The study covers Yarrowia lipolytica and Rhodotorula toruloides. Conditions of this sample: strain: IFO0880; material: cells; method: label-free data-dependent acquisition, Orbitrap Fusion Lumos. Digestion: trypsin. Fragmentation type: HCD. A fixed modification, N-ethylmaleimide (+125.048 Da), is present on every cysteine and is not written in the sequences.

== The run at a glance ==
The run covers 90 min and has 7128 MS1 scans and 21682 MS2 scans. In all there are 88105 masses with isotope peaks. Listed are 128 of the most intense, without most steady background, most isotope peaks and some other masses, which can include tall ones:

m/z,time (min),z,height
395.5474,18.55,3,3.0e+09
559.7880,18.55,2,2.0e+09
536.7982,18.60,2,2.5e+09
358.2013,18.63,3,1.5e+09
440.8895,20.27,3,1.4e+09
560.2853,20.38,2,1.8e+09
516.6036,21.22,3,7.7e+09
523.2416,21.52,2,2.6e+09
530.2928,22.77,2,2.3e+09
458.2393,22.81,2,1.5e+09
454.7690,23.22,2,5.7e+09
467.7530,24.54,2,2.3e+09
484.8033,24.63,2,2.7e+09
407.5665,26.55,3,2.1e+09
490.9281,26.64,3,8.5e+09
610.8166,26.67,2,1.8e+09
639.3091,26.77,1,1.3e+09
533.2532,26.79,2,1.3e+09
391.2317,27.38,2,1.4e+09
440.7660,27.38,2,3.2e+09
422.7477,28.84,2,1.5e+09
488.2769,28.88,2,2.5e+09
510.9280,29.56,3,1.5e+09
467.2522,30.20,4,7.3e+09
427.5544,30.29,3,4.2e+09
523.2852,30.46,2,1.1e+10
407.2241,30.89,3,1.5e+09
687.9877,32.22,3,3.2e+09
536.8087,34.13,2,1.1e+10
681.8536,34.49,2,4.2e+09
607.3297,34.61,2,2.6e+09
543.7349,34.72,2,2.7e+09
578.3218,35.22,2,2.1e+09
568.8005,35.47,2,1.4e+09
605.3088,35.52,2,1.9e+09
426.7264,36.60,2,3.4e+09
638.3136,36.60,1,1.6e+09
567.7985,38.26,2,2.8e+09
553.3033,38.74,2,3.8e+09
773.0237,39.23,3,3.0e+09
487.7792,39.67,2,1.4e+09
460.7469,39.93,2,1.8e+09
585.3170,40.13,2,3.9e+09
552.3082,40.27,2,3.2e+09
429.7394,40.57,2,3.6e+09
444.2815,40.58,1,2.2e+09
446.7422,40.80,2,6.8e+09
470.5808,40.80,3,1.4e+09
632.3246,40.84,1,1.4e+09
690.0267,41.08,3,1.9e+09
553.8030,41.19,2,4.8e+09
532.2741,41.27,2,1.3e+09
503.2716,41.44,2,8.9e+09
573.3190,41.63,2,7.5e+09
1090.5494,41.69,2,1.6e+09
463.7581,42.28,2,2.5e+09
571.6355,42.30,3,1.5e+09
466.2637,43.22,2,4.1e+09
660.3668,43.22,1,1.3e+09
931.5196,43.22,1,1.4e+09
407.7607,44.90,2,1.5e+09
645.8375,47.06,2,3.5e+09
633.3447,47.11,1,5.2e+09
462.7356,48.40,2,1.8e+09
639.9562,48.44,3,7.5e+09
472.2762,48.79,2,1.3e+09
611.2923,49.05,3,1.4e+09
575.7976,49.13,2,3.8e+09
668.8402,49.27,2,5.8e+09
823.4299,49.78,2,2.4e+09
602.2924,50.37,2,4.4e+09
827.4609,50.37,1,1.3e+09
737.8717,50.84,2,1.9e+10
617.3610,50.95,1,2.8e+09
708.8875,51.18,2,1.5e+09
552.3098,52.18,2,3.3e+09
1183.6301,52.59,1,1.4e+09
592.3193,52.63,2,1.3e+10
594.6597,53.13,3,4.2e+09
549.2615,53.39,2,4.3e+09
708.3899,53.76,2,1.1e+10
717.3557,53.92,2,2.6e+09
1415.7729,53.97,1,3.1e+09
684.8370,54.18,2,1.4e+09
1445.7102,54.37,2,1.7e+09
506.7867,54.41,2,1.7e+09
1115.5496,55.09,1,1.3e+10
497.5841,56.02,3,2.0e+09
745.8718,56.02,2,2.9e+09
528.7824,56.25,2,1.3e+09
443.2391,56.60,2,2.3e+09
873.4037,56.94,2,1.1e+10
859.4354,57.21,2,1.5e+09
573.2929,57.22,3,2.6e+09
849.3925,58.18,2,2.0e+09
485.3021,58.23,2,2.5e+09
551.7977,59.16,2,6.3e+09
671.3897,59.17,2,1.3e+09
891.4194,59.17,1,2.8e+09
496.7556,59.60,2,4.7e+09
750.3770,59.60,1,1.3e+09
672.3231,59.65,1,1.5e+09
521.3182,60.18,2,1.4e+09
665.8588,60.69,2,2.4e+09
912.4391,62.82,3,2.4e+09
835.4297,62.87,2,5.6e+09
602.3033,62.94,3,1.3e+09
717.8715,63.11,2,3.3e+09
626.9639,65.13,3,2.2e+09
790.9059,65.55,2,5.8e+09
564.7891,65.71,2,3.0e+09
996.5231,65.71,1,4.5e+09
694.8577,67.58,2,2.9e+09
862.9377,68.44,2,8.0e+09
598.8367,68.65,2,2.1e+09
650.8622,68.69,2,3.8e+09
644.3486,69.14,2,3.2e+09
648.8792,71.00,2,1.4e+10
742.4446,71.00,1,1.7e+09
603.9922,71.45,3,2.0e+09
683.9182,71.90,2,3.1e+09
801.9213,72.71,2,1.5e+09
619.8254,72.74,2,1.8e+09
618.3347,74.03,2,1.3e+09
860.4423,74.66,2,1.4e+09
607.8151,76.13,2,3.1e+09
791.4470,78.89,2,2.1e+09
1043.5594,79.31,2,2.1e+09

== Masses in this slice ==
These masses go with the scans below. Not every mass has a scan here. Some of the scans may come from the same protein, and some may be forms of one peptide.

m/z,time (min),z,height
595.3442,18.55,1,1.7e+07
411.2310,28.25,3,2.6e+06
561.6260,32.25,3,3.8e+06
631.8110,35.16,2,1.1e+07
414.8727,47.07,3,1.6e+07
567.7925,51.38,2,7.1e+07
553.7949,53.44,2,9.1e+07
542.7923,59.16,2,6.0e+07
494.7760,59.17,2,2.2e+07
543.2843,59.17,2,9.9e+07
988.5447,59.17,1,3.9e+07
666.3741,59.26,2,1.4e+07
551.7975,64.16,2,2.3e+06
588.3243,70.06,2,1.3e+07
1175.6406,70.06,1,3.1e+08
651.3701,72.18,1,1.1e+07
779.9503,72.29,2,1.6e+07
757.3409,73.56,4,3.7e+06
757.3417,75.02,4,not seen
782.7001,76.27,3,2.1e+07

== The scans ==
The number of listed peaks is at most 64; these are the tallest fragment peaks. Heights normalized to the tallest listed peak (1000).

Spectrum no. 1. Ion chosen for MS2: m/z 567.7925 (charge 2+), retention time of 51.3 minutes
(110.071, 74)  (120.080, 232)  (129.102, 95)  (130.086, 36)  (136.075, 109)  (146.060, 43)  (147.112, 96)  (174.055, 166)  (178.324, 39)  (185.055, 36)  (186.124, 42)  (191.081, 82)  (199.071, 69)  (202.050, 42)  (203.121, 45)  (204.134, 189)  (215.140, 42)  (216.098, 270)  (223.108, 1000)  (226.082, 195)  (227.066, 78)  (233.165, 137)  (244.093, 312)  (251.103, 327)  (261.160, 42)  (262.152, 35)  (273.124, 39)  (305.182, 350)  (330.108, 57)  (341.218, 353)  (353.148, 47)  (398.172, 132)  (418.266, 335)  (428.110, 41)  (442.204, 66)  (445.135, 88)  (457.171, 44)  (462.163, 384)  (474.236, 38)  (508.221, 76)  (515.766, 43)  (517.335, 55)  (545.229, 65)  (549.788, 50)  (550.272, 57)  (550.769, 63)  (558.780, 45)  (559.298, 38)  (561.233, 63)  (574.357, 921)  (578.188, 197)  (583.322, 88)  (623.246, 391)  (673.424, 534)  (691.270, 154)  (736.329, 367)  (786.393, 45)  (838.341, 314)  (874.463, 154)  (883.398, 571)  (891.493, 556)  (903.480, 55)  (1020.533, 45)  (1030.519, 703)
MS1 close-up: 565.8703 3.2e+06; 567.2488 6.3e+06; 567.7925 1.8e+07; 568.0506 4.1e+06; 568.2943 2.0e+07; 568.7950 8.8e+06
Annotation:
147.11,y1 +K
204.13,y2 +G
305.18,y3 +T
418.27,y4 +L
517.34,y5 +V
574.36,y6 +G
673.42,y7 +V
891.49,y8 +W(diox)
1020.53,y9 +E
244.09,b2 +NE
462.16,b3 +W(diox)
561.23,b4 +V
129.10,y1-H2O
130.09,y1-NH3
186.12,y2-H2O
874.46,y8-NH3
226.08,b2-H2O
227.07,b2-NH3
445.14,b3-NH3
216.10,a2
215.14,internal-LT
474.24,internal-W(diox)VGV
Best hit: NEW(diox)VGVLTGK, probable
Source protein: Glutamate dehydrogenase (AAT19DRAFT_12248, A0A2T0AFQ8)

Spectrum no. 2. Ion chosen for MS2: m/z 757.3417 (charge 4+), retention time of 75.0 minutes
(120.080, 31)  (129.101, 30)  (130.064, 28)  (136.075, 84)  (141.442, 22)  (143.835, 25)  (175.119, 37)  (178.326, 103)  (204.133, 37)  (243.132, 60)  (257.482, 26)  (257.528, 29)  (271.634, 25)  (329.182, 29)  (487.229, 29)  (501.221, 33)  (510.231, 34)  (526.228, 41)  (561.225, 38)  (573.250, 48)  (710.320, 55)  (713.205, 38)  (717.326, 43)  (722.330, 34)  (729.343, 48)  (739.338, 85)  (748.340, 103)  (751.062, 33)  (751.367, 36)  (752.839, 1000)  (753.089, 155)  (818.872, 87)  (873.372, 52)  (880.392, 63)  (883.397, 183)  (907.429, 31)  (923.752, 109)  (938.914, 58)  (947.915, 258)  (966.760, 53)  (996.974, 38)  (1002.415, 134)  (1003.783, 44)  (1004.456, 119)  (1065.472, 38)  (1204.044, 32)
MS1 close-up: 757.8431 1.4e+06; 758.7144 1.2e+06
Annotation:
204.13,y2 +GK
561.23,y4 +CE
717.33,y6 +GV
880.39,y7 +Y
818.87,y13^2
883.40,y14^2 +E
947.92,y15^2 +E
1004.46,y16^2 +L
923.75,y22^3
966.76,y23^3 +E
510.23,b8^2
129.10,y1-H2O
938.91,y15-H2O^2
526.23,b4-NH3
710.32,b6-NH3
873.37,b7-NH3
1002.42,b8-NH3
501.22,b8-H2O^2
907.43,b15-H2O^2
1065.47,b17-NH3^2
752.84,p-H2O^4
753.09,p-NH3^4
243.13,internal-EL
136.08,imm. Y
Best hit: QEERPSYELEEGVREWEYGVCEGK, probable
Source protein: BY PROTMAP: gi|472587357|gb|EMS24856.1| phosphoglycerate mutase [Rhodosporidium toruloides NP11] gi|647401286|emb|CDR47414.1| RHTO0S14e03422g1_1 [Rhodosporidium toruloides] (FGENESH: predicted gene_2.641, A0A0K3CEI9)

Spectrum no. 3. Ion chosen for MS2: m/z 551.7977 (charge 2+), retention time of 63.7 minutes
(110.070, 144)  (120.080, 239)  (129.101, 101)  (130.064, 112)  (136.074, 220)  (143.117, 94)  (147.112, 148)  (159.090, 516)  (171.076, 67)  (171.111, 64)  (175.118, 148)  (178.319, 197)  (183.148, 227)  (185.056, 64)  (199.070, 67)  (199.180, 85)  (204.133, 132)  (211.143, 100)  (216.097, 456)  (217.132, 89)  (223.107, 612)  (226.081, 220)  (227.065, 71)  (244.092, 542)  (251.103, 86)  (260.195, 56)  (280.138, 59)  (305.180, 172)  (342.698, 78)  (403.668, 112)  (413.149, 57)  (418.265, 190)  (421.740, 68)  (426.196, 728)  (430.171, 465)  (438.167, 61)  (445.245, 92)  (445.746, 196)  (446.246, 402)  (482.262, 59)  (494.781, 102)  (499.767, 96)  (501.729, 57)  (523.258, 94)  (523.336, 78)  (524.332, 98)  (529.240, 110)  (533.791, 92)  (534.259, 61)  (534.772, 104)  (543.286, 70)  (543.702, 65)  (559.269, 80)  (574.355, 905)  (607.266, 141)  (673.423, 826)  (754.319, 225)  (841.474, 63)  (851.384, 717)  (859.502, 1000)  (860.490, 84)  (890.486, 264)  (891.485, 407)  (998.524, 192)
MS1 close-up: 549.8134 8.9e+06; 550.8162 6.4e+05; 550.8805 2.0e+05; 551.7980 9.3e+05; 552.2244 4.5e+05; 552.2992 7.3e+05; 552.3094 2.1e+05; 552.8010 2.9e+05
Relative to scan 1, the neutral mass is about 31.99 Da lighter. The peaks in common include scan 1's b2, y1, y2, y3, y4, y6 and y7. Moved by the same mass: that scan's b3 to 430.17, b4 to 529.24, y8 to 859.50.
Annotation:
147.11,y1 +K
204.13,y2 +G
305.18,y3 +T
418.27,y4 +L
574.36,y6 +GV
673.42,y7 +V
859.50,y8 +W
494.78,y9^2 +E
244.09,b2 +NE
430.17,b3 +W
529.24,b4 +V
129.10,y1-H2O
421.74,y8-NH3^2
226.08,b2-H2O
227.07,b2-NH3
413.15,b3-NH3
216.10,a2
543.29,p-NH3^2
159.09,imm. W
Best hit: NEWVGVLTGK, confident
Source protein: Glutamate dehydrogenase (AAT19DRAFT_12248, A0A2T0AFQ8)

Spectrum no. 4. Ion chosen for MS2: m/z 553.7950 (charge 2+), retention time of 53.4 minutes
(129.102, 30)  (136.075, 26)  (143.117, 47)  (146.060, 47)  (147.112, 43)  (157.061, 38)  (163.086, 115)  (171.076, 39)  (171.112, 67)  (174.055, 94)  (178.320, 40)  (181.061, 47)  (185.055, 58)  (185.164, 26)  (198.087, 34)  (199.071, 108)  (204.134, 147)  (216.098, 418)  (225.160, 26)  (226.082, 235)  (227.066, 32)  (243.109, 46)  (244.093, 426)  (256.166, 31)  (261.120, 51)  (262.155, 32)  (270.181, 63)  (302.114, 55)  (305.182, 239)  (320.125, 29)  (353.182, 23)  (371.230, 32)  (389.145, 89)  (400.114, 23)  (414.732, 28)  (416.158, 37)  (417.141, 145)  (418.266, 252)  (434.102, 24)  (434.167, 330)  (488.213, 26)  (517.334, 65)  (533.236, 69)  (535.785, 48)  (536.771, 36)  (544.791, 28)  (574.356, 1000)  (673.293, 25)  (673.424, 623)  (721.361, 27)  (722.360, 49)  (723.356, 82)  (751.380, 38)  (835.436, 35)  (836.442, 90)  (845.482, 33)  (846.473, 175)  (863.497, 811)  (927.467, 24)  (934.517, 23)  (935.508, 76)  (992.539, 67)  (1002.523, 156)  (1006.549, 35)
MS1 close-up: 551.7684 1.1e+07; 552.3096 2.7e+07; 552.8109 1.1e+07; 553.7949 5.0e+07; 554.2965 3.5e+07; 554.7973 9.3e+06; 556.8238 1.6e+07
Against scan 3, this peptide measures about 3.99 Da heavier. The peaks in common include that scan's b2, y1, y2, y3, y4, y6 and y7. Shifted by that mass: that scan's b3 to 434.17, b4 to 533.24, y8 to 863.50.
Annotation:
147.11,y1 +K
204.13,y2 +G
305.18,y3 +T
418.27,y4 +L
517.33,y5 +V
574.36,y6 +G
673.42,y7 +V
863.50,y8 +W(kyn)
992.54,y9 +E
244.09,b2 +NE
434.17,b3 +W(kyn)
533.24,b4 +V
129.10,y1-H2O
845.48,y8-H2O
846.47,y8-NH3
226.08,b2-H2O
227.07,b2-NH3
416.16,b3-H2O
417.14,b3-NH3
216.10,a2
544.79,p-H2O^2
256.17,internal-VGV
270.18,internal-GVL
302.11,internal-EW(kyn)-H2O
320.13,internal-EW(kyn)
371.23,internal-GVLT
Best hit: NEW(kyn)VGVLTGK, probable
Source protein: Glutamate dehydrogenase (AAT19DRAFT_12248, A0A2T0AFQ8)

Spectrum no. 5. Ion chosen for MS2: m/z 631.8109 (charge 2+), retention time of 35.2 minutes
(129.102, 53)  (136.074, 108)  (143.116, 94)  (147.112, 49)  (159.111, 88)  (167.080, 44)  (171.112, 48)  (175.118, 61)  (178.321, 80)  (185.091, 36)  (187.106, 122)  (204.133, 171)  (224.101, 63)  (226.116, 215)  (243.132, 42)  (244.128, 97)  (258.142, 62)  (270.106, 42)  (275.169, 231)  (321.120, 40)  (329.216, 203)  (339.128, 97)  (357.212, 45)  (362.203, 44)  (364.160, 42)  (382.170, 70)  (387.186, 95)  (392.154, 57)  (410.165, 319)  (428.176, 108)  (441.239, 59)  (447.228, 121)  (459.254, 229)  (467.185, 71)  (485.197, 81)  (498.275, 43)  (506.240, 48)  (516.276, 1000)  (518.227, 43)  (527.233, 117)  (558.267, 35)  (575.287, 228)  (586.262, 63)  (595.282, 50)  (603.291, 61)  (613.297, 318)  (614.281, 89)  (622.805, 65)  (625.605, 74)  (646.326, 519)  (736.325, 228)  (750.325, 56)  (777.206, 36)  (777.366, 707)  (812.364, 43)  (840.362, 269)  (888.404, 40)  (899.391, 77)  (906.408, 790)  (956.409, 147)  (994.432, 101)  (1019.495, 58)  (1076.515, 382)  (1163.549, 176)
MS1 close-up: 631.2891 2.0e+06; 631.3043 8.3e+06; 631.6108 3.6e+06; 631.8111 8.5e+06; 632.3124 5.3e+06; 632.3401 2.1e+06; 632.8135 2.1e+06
Annotation:
175.12,y1 +R
447.23,y4 +NSA
575.29,y5 +Q
646.33,y6 +A
777.37,y7 +M
906.41,y8 +E
1019.50,y9 +L
1076.52,y10 +G
1163.55,y11 +S
187.11,b2 +VS
244.13,b3 +G
357.21,b4 +L
558.27,y5-NH3
888.40,y8-H2O
226.12,b3-H2O
159.11,a2
329.22,a4
622.81,p-H2O^2
143.12,internal-GL-CO
171.11,internal-GL
243.13,internal-LE
258.14,internal-SGL
387.19,internal-SGLE
Best hit: VSGLEMAQNSAR, confident
Source protein: Glutamate dehydrogenase (AAT19DRAFT_12248, A0A2T0AFQ8)

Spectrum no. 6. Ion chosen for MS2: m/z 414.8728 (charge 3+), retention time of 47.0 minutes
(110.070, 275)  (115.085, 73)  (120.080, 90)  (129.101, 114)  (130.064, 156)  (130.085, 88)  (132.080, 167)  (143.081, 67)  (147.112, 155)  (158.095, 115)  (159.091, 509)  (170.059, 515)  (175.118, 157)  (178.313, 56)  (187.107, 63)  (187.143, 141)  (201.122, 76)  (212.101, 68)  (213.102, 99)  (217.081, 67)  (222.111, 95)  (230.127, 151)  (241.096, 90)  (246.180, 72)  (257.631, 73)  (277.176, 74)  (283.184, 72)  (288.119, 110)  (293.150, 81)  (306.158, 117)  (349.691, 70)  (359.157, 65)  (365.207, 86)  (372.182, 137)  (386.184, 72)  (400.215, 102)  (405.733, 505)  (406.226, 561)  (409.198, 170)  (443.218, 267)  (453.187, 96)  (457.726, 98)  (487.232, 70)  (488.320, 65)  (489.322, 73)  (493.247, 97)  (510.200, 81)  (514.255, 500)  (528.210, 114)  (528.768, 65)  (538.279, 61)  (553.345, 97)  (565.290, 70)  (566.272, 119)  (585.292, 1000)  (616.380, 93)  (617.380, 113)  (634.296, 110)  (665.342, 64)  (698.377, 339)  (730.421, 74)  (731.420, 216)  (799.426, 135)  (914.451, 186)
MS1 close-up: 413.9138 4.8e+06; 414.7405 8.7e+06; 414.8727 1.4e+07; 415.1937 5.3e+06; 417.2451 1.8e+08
Annotation:
175.12,y1 +R
306.16,y2 +M
443.22,y3 +H
222.11,y3^2
514.26,y4 +A
257.63,y4^2
585.29,y5 +A
293.15,y5^2
698.38,y6 +L
349.69,y6^2
799.43,y7 +T
400.22,y7^2
914.45,y8 +D
457.73,y8^2
493.25,y9^2 +A
528.77,y10^2 +A
158.10,y1-NH3
230.13,a2
409.20,p-NH3^3
115.09,internal-AA-CO
143.08,internal-AA
217.08,internal-DT
288.12,internal-ADT
359.16,internal-AADT
110.07,imm. H
159.09,imm. W
Best hit: WAADTLAAHMR, confident
Source protein: RHTO0S17e02454g1_1 (RHTO0S_17e02454g, A0A061BG88)

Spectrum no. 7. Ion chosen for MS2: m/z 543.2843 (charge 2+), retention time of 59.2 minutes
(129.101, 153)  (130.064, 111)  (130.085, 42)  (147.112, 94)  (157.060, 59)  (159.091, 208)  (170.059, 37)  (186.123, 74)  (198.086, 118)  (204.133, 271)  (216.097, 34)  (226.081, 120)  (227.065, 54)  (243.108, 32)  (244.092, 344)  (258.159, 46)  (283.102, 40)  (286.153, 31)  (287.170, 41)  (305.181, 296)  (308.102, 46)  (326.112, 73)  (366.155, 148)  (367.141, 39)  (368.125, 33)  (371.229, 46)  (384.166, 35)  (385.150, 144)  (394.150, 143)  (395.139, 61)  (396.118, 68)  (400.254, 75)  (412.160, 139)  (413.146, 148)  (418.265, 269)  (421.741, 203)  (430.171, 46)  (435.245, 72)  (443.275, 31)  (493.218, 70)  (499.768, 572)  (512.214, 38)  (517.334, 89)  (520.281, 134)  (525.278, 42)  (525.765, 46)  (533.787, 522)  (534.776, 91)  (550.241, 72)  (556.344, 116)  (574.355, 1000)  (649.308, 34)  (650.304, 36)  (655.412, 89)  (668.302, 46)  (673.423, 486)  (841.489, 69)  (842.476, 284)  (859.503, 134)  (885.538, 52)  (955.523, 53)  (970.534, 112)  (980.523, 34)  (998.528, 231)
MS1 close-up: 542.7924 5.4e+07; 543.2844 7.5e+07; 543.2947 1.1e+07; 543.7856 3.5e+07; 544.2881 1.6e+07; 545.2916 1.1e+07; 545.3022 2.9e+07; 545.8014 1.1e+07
Relative to scan 3, this peptide measures about 17.03 Da lighter. Shared peaks include scan 3's y1, y2, y3, y4, y6, y7 and y8. Shifted by that mass: scan 3's b2 to 227.07, b3 to 413.15, b4 to 512.21.
Annotation:
147.11,y1 +K
204.13,y2 +G
305.18,y3 +T
418.27,y4 +L
517.33,y5 +V
574.36,y6 +G
673.42,y7 +V
859.50,y8 +W
227.07,b2 +N(-nh3)E
413.15,b3 +W
512.21,b4 +V
668.30,b6 +GV
129.10,y1-H2O
130.09,y1-NH3
186.12,y2-H2O
287.17,y3-H2O
400.25,y4-H2O
556.34,y6-H2O
655.41,y7-H2O
841.49,y8-H2O
842.48,y8-NH3
421.74,y8-NH3^2
970.53,y9-H2O
395.14,b3-H2O
396.12,b3-NH3
385.15,a3
534.78,p-NH3^2
258.16,internal-WV-CO
286.15,internal-WV
371.23,internal-GVLT
159.09,imm. W
Best hit: N(-nh3)EWVGVLTGK, possible
Source protein: Glutamate dehydrogenase (AAT19DRAFT_12248, A0A2T0AFQ8), if the peptide is right

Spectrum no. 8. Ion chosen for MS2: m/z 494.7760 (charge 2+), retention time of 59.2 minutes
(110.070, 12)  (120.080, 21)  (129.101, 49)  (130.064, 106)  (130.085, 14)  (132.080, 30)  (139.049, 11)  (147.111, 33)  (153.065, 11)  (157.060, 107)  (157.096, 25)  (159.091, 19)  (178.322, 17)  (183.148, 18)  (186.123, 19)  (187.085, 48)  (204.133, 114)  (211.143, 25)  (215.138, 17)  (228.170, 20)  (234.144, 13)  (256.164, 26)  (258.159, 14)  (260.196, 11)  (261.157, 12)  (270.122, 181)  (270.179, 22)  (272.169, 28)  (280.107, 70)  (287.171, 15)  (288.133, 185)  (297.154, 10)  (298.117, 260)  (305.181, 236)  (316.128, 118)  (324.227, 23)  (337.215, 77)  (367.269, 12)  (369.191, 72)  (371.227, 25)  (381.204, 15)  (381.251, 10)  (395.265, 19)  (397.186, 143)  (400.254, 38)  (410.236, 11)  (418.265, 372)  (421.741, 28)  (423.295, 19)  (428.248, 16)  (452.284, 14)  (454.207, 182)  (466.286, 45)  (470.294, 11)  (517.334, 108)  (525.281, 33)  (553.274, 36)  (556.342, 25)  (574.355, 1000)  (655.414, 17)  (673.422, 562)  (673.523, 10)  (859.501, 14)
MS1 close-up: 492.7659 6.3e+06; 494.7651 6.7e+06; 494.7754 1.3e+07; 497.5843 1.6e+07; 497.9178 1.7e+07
Compared with scan 3, the neutral mass is about 114.04 Da lighter. Recurring here: that scan's y1, y2, y3, y4, y6, y7 and y8. Moved by the same mass: that scan's b3 to 316.13 (b2 here).
Annotation:
147.11,y1 +K
204.13,y2 +G
305.18,y3 +T
418.27,y4 +L
517.33,y5 +V
574.36,y6 +G
673.42,y7 +V
337.22,y7^2
859.50,y8 +W
316.13,b2 +EW
129.10,y1-H2O
130.09,y1-NH3
186.12,y2-H2O
287.17,y3-H2O
400.25,y4-H2O
556.34,y6-H2O
655.41,y7-H2O
421.74,y8-NH3^2
298.12,b2-H2O
397.19,b3-H2O
454.21,b4-H2O
553.27,b5-H2O
288.13,a2
157.10,internal-VG
215.14,internal-LT
256.16,internal-VGV
270.18,internal-GVL
371.23,internal-GVLT
159.09,imm. W
Best hit: EWVGVLTGK, confident
Source protein: Glutamate dehydrogenase (AAT19DRAFT_12248, A0A2T0AFQ8)

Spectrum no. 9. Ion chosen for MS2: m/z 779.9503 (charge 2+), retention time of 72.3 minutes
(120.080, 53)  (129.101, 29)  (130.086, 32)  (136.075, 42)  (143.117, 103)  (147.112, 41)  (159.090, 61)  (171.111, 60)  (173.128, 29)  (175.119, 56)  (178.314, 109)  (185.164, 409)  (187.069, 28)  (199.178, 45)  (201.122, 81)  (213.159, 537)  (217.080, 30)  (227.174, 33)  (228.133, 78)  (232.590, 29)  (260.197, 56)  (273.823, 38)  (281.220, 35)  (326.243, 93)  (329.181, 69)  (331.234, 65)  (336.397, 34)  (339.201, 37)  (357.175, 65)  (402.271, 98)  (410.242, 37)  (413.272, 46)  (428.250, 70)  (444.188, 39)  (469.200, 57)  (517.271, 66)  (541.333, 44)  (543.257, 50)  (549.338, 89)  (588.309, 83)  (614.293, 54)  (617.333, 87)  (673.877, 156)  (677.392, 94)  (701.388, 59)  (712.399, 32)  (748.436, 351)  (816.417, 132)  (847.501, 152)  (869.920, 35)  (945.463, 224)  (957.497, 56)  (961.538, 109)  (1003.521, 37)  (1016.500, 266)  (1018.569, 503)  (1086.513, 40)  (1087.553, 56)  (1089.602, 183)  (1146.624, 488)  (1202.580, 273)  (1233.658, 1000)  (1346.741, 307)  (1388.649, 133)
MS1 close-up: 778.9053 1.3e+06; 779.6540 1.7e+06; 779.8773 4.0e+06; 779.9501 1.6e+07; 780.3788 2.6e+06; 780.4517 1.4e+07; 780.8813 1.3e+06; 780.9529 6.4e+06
Annotation:
147.11,y1 +K
260.20,y2 +L
331.23,y3 +A
402.27,y4 +A
549.34,y5 +F
677.39,y6 +Q
748.44,y7 +A
847.50,y8 +V
961.54,y9 +N
1018.57,y10 +G
1089.60,y11 +A
1146.62,y12 +G
1233.66,y13 +S
617.33,y13^2
1346.74,y14 +I
673.88,y14^2
213.16,b2 +VL
326.24,b3 +I
413.27,b4 +S
541.33,b6 +GA
712.40,b8 +GN
129.10,y1-H2O
130.09,y1-NH3
185.16,a2
143.12,internal-VA-CO
171.11,internal-VA
173.13,internal-IS-CO
199.18,internal-LI-CO
201.12,internal-IS
227.17,internal-LI
329.18,internal-ISGA
120.08,imm. F
Best hit: VLISGAGNVAQFAALK, confident
Source protein: Glutamate dehydrogenase (AAT19DRAFT_12248, A0A2T0AFQ8)

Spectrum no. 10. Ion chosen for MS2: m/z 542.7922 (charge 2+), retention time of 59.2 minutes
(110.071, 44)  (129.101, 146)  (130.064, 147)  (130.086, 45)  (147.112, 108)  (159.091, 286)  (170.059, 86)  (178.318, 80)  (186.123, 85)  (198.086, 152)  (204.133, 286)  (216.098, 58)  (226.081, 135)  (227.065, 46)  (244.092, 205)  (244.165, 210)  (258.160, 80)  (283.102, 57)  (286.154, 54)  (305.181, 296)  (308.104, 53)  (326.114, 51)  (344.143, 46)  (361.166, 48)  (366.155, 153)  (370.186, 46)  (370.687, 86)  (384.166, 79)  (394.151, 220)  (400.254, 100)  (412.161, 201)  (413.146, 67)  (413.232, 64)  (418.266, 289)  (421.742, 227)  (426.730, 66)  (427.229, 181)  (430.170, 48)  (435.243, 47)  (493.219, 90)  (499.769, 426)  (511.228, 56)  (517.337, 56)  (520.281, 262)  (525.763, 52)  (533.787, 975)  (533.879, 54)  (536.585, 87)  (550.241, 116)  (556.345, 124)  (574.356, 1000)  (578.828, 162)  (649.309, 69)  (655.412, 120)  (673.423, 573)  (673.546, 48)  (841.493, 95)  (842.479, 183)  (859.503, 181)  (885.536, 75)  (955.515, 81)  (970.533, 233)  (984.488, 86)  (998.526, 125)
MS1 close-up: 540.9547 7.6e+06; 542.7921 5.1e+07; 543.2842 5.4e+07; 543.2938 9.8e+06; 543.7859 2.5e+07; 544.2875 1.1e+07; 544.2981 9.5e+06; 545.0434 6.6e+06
Against scan 3, this peptide measures about 18.01 Da lighter. Recurring here: scan 3's y1, y2, y3, y4, y6, y7 and y8. Moved by the same mass: scan 3's b2 to 226.08, b3 to 412.16, b4 to 511.23.
Annotation:
147.11,y1 +K
204.13,y2 +G
305.18,y3 +T
418.27,y4 +L
517.34,y5 +V
574.36,y6 +G
673.42,y7 +V
859.50,y8 +W
970.53,y9 +E(-h2o)
226.08,b2 +NE(-h2o)
412.16,b3 +W
511.23,b4 +V
129.10,y1-H2O
130.09,y1-NH3
186.12,y2-H2O
400.25,y4-H2O
556.35,y6-H2O
655.41,y7-H2O
841.49,y8-H2O
842.48,y8-NH3
421.74,y8-NH3^2
394.15,b3-H2O
493.22,b4-H2O
550.24,b5-H2O
649.31,b6-H2O
198.09,a2
384.17,a3
533.79,p-H2O^2
258.16,internal-WV-CO
286.15,internal-WV
159.09,imm. W
Best hit: NE(-h2o)WVGVLTGK, likely
Source protein: Glutamate dehydrogenase (AAT19DRAFT_12248, A0A2T0AFQ8), if the peptide is right

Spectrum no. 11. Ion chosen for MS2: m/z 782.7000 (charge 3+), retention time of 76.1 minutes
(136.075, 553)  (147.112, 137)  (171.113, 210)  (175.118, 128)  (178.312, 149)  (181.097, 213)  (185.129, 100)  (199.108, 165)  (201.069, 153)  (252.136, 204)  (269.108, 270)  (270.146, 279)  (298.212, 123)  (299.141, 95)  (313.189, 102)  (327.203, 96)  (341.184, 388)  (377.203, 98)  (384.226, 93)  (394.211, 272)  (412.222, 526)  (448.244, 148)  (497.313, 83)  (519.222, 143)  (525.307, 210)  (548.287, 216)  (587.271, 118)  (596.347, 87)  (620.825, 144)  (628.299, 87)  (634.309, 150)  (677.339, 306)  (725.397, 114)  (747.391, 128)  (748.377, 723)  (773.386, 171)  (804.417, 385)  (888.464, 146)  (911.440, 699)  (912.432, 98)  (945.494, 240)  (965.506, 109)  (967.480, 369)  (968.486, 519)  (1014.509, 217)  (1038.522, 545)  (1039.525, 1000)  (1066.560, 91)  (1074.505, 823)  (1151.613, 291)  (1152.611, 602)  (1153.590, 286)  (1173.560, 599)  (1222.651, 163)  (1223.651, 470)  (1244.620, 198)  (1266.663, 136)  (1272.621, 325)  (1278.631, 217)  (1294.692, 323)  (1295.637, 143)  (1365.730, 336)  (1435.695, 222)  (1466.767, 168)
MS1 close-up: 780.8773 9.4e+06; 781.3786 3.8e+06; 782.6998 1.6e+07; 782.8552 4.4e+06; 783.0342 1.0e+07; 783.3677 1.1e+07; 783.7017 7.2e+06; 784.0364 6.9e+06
Annotation:
175.12,y1 +R
548.29,y4 +EMI
677.34,y5 +E
748.38,y6 +A
911.44,y7 +Y
1074.51,y8 +Y
1173.56,y9 +V
725.40,b7
888.46,b8 +Y
945.49,b9 +G
587.27,b10^2 +C
1272.62,b11 +V
1435.70,b12 +Y
628.30,b11-NH3^2
1244.62,a11
136.08,imm. Y
Best hit: IRPEATGYGCVYYAEEMIR, confident
Source protein: Glutamate dehydrogenase (AAT19DRAFT_12248, A0A2T0AFQ8)

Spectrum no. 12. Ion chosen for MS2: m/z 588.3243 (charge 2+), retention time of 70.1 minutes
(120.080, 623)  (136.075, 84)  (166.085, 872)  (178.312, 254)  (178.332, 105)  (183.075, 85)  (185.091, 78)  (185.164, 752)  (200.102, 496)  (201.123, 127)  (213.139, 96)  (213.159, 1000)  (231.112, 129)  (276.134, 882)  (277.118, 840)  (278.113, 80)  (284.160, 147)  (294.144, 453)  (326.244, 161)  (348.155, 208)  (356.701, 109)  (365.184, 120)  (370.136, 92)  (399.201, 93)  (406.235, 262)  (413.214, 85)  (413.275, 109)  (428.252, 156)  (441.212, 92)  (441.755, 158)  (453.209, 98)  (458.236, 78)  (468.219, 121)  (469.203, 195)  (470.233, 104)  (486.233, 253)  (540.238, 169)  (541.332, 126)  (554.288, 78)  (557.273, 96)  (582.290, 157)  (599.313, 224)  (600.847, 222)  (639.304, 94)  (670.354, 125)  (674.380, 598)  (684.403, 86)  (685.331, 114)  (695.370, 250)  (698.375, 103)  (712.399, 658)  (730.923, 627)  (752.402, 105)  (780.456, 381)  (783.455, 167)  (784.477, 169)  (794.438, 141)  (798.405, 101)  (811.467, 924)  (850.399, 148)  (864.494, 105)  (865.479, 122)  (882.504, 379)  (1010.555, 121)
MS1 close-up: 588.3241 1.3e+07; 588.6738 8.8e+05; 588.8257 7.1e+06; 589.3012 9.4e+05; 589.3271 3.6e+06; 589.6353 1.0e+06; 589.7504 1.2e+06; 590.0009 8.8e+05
Compared with scan 9, this peptide measures about 383.25 Da lighter. Recurring here: scan 9's b2, b3, b4, b6 and b8. Moved by the same mass: scan 9's y5 to 166.09 (y1 here), y6 to 294.14 (y2 here), y7 to 365.18 (y3 here), y13 to 850.40 (y9 here).
Annotation:
166.09,y1 +F
294.14,y2 +Q
365.18,y3 +A
850.40,y9
213.16,b2 +VL
326.24,b3 +I
413.28,b4 +S
541.33,b6 +GA
712.40,b8 +GN
811.47,b9 +V
882.50,b10 +A
1010.56,b11 +Q
276.13,y2-H2O
277.12,y2-NH3
348.16,y3-NH3
695.37,b8-NH3
794.44,b9-NH3
864.49,b10-H2O
865.48,b10-NH3
185.16,a2
684.40,a8
200.10,internal-AQ
201.12,internal-IS
413.21,internal-NVAQ
120.08,imm. F
Best hit: VLISGAGNVAQF, confident
Source protein: Glutamate dehydrogenase (AAT19DRAFT_12248, A0A2T0AFQ8)

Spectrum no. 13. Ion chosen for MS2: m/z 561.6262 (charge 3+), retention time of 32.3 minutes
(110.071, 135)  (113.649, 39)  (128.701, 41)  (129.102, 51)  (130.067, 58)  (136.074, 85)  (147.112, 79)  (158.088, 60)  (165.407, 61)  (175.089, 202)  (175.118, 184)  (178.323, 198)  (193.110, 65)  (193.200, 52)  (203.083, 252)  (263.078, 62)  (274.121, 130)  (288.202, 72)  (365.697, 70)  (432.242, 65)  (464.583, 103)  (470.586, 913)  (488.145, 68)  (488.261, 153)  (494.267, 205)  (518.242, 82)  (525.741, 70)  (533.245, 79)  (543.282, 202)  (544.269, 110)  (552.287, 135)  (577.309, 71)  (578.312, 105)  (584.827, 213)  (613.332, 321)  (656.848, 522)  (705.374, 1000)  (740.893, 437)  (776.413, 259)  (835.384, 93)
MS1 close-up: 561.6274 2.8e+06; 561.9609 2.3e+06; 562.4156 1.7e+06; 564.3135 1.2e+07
Annotation: no ion series assigned
Best hit: none found

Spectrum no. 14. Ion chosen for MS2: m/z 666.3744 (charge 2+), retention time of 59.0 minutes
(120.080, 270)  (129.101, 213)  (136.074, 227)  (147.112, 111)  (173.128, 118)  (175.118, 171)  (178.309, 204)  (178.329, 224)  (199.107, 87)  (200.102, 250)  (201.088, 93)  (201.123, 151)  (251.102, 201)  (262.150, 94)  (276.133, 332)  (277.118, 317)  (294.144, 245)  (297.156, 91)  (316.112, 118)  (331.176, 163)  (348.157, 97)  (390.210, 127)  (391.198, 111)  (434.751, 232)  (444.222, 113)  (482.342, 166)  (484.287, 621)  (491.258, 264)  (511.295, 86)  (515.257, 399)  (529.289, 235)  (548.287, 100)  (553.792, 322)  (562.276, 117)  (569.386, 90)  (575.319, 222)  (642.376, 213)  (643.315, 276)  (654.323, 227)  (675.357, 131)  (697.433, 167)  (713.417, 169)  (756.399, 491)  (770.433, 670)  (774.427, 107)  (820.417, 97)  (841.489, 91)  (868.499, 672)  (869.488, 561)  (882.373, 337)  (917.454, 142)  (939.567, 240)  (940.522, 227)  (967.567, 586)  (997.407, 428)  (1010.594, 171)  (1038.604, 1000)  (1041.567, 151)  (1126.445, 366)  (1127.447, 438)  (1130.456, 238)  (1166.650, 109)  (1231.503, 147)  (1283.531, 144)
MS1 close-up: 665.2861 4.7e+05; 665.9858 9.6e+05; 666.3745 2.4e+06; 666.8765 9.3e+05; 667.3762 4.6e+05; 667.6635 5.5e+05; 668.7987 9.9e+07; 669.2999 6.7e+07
Compared with scan 12, the neutral mass is about 156.10 Da heavier. Shared peaks include scan 12's y2. Moved by the same mass: that scan's b3 to 482.34 (b4 here), b6 to 697.43 (b7 here), b8 to 868.50 (b9 here), b9 to 967.57 (b10 here), b10 to 1038.60 (b11 here).
Annotation:
294.14,y2 +QF
482.34,b4
697.43,b7 +SGA
868.50,b9 +GN
434.75,b9^2
967.57,b10 +V
484.29,b10^2
1038.60,b11 +A
276.13,y2-H2O
277.12,y2-NH3
348.16,y3-NH3
511.30,b11-NH3^2
575.32,b12-NH3^2
939.57,a10
120.08,imm. F
Best hit: RVLISGAGNVAQF, confident
Source protein: Glutamate dehydrogenase (AAT19DRAFT_12248, A0A2T0AFQ8)

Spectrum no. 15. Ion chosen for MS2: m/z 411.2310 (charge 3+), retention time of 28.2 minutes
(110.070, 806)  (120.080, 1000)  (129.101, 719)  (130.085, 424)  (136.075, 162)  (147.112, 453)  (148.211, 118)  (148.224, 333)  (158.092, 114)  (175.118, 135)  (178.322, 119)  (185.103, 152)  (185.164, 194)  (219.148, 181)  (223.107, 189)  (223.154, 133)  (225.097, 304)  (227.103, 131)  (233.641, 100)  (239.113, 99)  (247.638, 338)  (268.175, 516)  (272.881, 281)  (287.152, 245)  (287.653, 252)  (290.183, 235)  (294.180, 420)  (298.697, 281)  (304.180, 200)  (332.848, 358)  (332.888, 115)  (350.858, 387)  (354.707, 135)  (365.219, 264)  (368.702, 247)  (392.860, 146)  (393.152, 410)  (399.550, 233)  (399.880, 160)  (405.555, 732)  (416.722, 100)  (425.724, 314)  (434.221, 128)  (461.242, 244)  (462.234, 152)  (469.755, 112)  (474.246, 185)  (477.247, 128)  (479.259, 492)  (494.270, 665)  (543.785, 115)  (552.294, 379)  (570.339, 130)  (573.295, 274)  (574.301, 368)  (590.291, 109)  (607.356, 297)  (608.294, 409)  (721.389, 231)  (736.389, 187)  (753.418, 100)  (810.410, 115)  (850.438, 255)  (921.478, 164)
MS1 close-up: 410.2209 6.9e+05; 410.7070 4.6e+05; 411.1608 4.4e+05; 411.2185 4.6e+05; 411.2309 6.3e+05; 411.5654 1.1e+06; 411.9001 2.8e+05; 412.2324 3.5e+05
Annotation:
147.11,y1 +K
294.18,y2 +F
365.22,y3 +A
479.26,y4 +N
608.29,y5 +E
721.39,y6 +L
850.44,y7 +E
425.72,y7^2
474.25,y8^2 +P
552.29,y9^2 +R
753.42,b6
469.76,b8^2 +NA
129.10,y1-H2O
130.09,y1-NH3
462.23,y4-NH3
590.29,y5-H2O
543.79,y9-NH3^2
268.18,b2-NH3
494.27,b4-NH3
247.64,b4-NH3^2
607.36,b5-NH3
304.18,b5-NH3^2
736.39,b6-NH3
368.70,b6-NH3^2
921.48,b8-NH3
461.24,b8-NH3^2
405.56,p-NH3^3
227.10,internal-PE
120.08,imm. F
Best hit: KRPELENAFK, confident
Source protein: Glutamate dehydrogenase (AAT19DRAFT_12248, A0A2T0AFQ8)

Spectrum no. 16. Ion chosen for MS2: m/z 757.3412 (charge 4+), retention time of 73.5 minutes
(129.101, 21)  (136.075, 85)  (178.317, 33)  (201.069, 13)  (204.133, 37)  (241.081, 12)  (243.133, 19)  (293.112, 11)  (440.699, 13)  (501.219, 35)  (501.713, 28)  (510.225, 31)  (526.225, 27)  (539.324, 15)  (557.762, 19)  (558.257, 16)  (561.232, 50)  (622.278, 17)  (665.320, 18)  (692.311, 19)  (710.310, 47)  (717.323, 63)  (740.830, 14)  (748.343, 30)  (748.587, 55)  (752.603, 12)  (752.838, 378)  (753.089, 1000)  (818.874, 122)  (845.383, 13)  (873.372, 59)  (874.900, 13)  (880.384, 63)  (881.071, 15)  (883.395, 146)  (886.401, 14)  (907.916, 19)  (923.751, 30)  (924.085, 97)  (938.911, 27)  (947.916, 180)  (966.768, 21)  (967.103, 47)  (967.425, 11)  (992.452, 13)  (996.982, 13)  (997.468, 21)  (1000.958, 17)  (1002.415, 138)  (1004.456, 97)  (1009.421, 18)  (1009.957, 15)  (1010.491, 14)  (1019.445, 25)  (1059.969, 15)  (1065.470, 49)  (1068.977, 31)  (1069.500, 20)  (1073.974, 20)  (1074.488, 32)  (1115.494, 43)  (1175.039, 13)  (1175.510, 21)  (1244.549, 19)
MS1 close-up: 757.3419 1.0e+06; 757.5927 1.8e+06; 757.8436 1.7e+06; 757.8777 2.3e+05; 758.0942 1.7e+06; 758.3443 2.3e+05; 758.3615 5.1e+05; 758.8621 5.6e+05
The same precursor as scan 2, but 2 min earlier. The peaks in common include that scan's y6, y7, y13^2, y14^2, y15^2, y16^2, y22^3 and y23^3.
Annotation:
204.13,y2 +GK
561.23,y4 +CE
717.32,y6 +GV
880.38,y7 +Y
440.70,y7^2
1009.42,y8 +E
740.83,y11^2 +REW
818.87,y13^2 +GV
883.40,y14^2 +E
947.92,y15^2 +E
1004.46,y16^2 +L
1068.98,y17^2 +E
923.75,y22^3
966.77,y23^3 +E
1019.45,b8
510.23,b8^2
1073.97,b17^2
129.10,y1-H2O
938.91,y15-H2O^2
1059.97,y17-H2O^2
241.08,b2-NH3
526.23,b4-NH3
710.31,b6-NH3
873.37,b7-NH3
1002.42,b8-NH3
501.22,b8-H2O^2
501.71,b8-NH3^2
1115.49,b9-NH3
557.76,b9-H2O^2
558.26,b9-NH3^2
1244.55,b10-NH3
622.28,b10-H2O^2
907.92,b15-NH3^2
1000.96,b16-NH3^2
1065.47,b17-NH3^2
1175.51,b19-NH3^2
752.84,p-H2O^4
753.09,p-NH3^4
243.13,internal-EL
293.11,internal-YE
136.08,imm. Y
967.10,y23^3 M+1
Best hit: QEERPSYELEEGVREWEYGVCEGK, confident
Source protein: BY PROTMAP: gi|472587357|gb|EMS24856.1| phosphoglycerate mutase [Rhodosporidium toruloides NP11] gi|647401286|emb|CDR47414.1| RHTO0S14e03422g1_1 [Rhodosporidium toruloides] (FGENESH: predicted gene_2.641, A0A0K3CEI9)

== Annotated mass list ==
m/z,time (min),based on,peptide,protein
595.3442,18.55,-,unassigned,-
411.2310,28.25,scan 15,KRPELENAFK,Glutamate dehydrogenase (A0A2T0AFQ8)
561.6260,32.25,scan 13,unassigned,-
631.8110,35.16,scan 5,VSGLEMAQNSAR,Glutamate dehydrogenase (A0A2T0AFQ8)
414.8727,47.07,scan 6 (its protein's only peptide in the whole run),WAADTLAAHMR,RHTO0S17e02454g1_1 (A0A061BG88) (rests on one peptide)
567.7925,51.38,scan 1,NEW(diox)VGVLTGK,Glutamate dehydrogenase (A0A2T0AFQ8)
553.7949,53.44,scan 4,NEW(kyn)VGVLTGK,Glutamate dehydrogenase (A0A2T0AFQ8)
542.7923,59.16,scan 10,NE(-h2o)WVGVLTGK (uncertain),"Glutamate dehydrogenase (A0A2T0AFQ8), if the peptide is right"
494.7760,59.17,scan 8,EWVGVLTGK,Glutamate dehydrogenase (A0A2T0AFQ8)
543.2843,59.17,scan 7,N(-nh3)EWVGVLTGK (uncertain),"Glutamate dehydrogenase (A0A2T0AFQ8), if the peptide is right"
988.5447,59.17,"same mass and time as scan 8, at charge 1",EWVGVLTGK,Glutamate dehydrogenase (A0A2T0AFQ8)
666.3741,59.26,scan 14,RVLISGAGNVAQF,Glutamate dehydrogenase (A0A2T0AFQ8)
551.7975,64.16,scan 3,NEWVGVLTGK,Glutamate dehydrogenase (A0A2T0AFQ8)
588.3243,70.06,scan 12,VLISGAGNVAQF,Glutamate dehydrogenase (A0A2T0AFQ8)
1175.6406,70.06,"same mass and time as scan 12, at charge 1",VLISGAGNVAQF,Glutamate dehydrogenase (A0A2T0AFQ8)
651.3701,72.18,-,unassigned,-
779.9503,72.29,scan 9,VLISGAGNVAQFAALK,Glutamate dehydrogenase (A0A2T0AFQ8)
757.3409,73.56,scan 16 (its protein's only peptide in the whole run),QEERPSYELEEGVREWEYGVCEGK,BY PROTMAP: gi|472587357|gb|EMS24856.1| phosphoglycerate mutase [Rhodosporidium toruloides NP11] gi|647401286|emb|CDR47414.1| RHTO0S14e03422g1_1 [Rhodosporidium toruloides] (A0A0K3CEI9) (rests on one peptide)
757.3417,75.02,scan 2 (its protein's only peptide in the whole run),QEERPSYELEEGVREWEYGVCEGK,BY PROTMAP: gi|472587357|gb|EMS24856.1| phosphoglycerate mutase [Rhodosporidium toruloides NP11] gi|647401286|emb|CDR47414.1| RHTO0S14e03422g1_1 [Rhodosporidium toruloides] (A0A0K3CEI9) (rests on one peptide)
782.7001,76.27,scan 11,IRPEATGYGCVYYAEEMIR,Glutamate dehydrogenase (A0A2T0AFQ8)

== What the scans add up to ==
- Scans 1, 3, 4, 5, 8, 9, 11, 12, 14 and 15: 8 peptides of Glutamate dehydrogenase (AAT19DRAFT_12248, A0A2T0AFQ8). These scans cover residues 31-40, 169-178, 187-205, 216-232 and 371-382 of its 444 residues. Scans 7 and 10 may belong here too.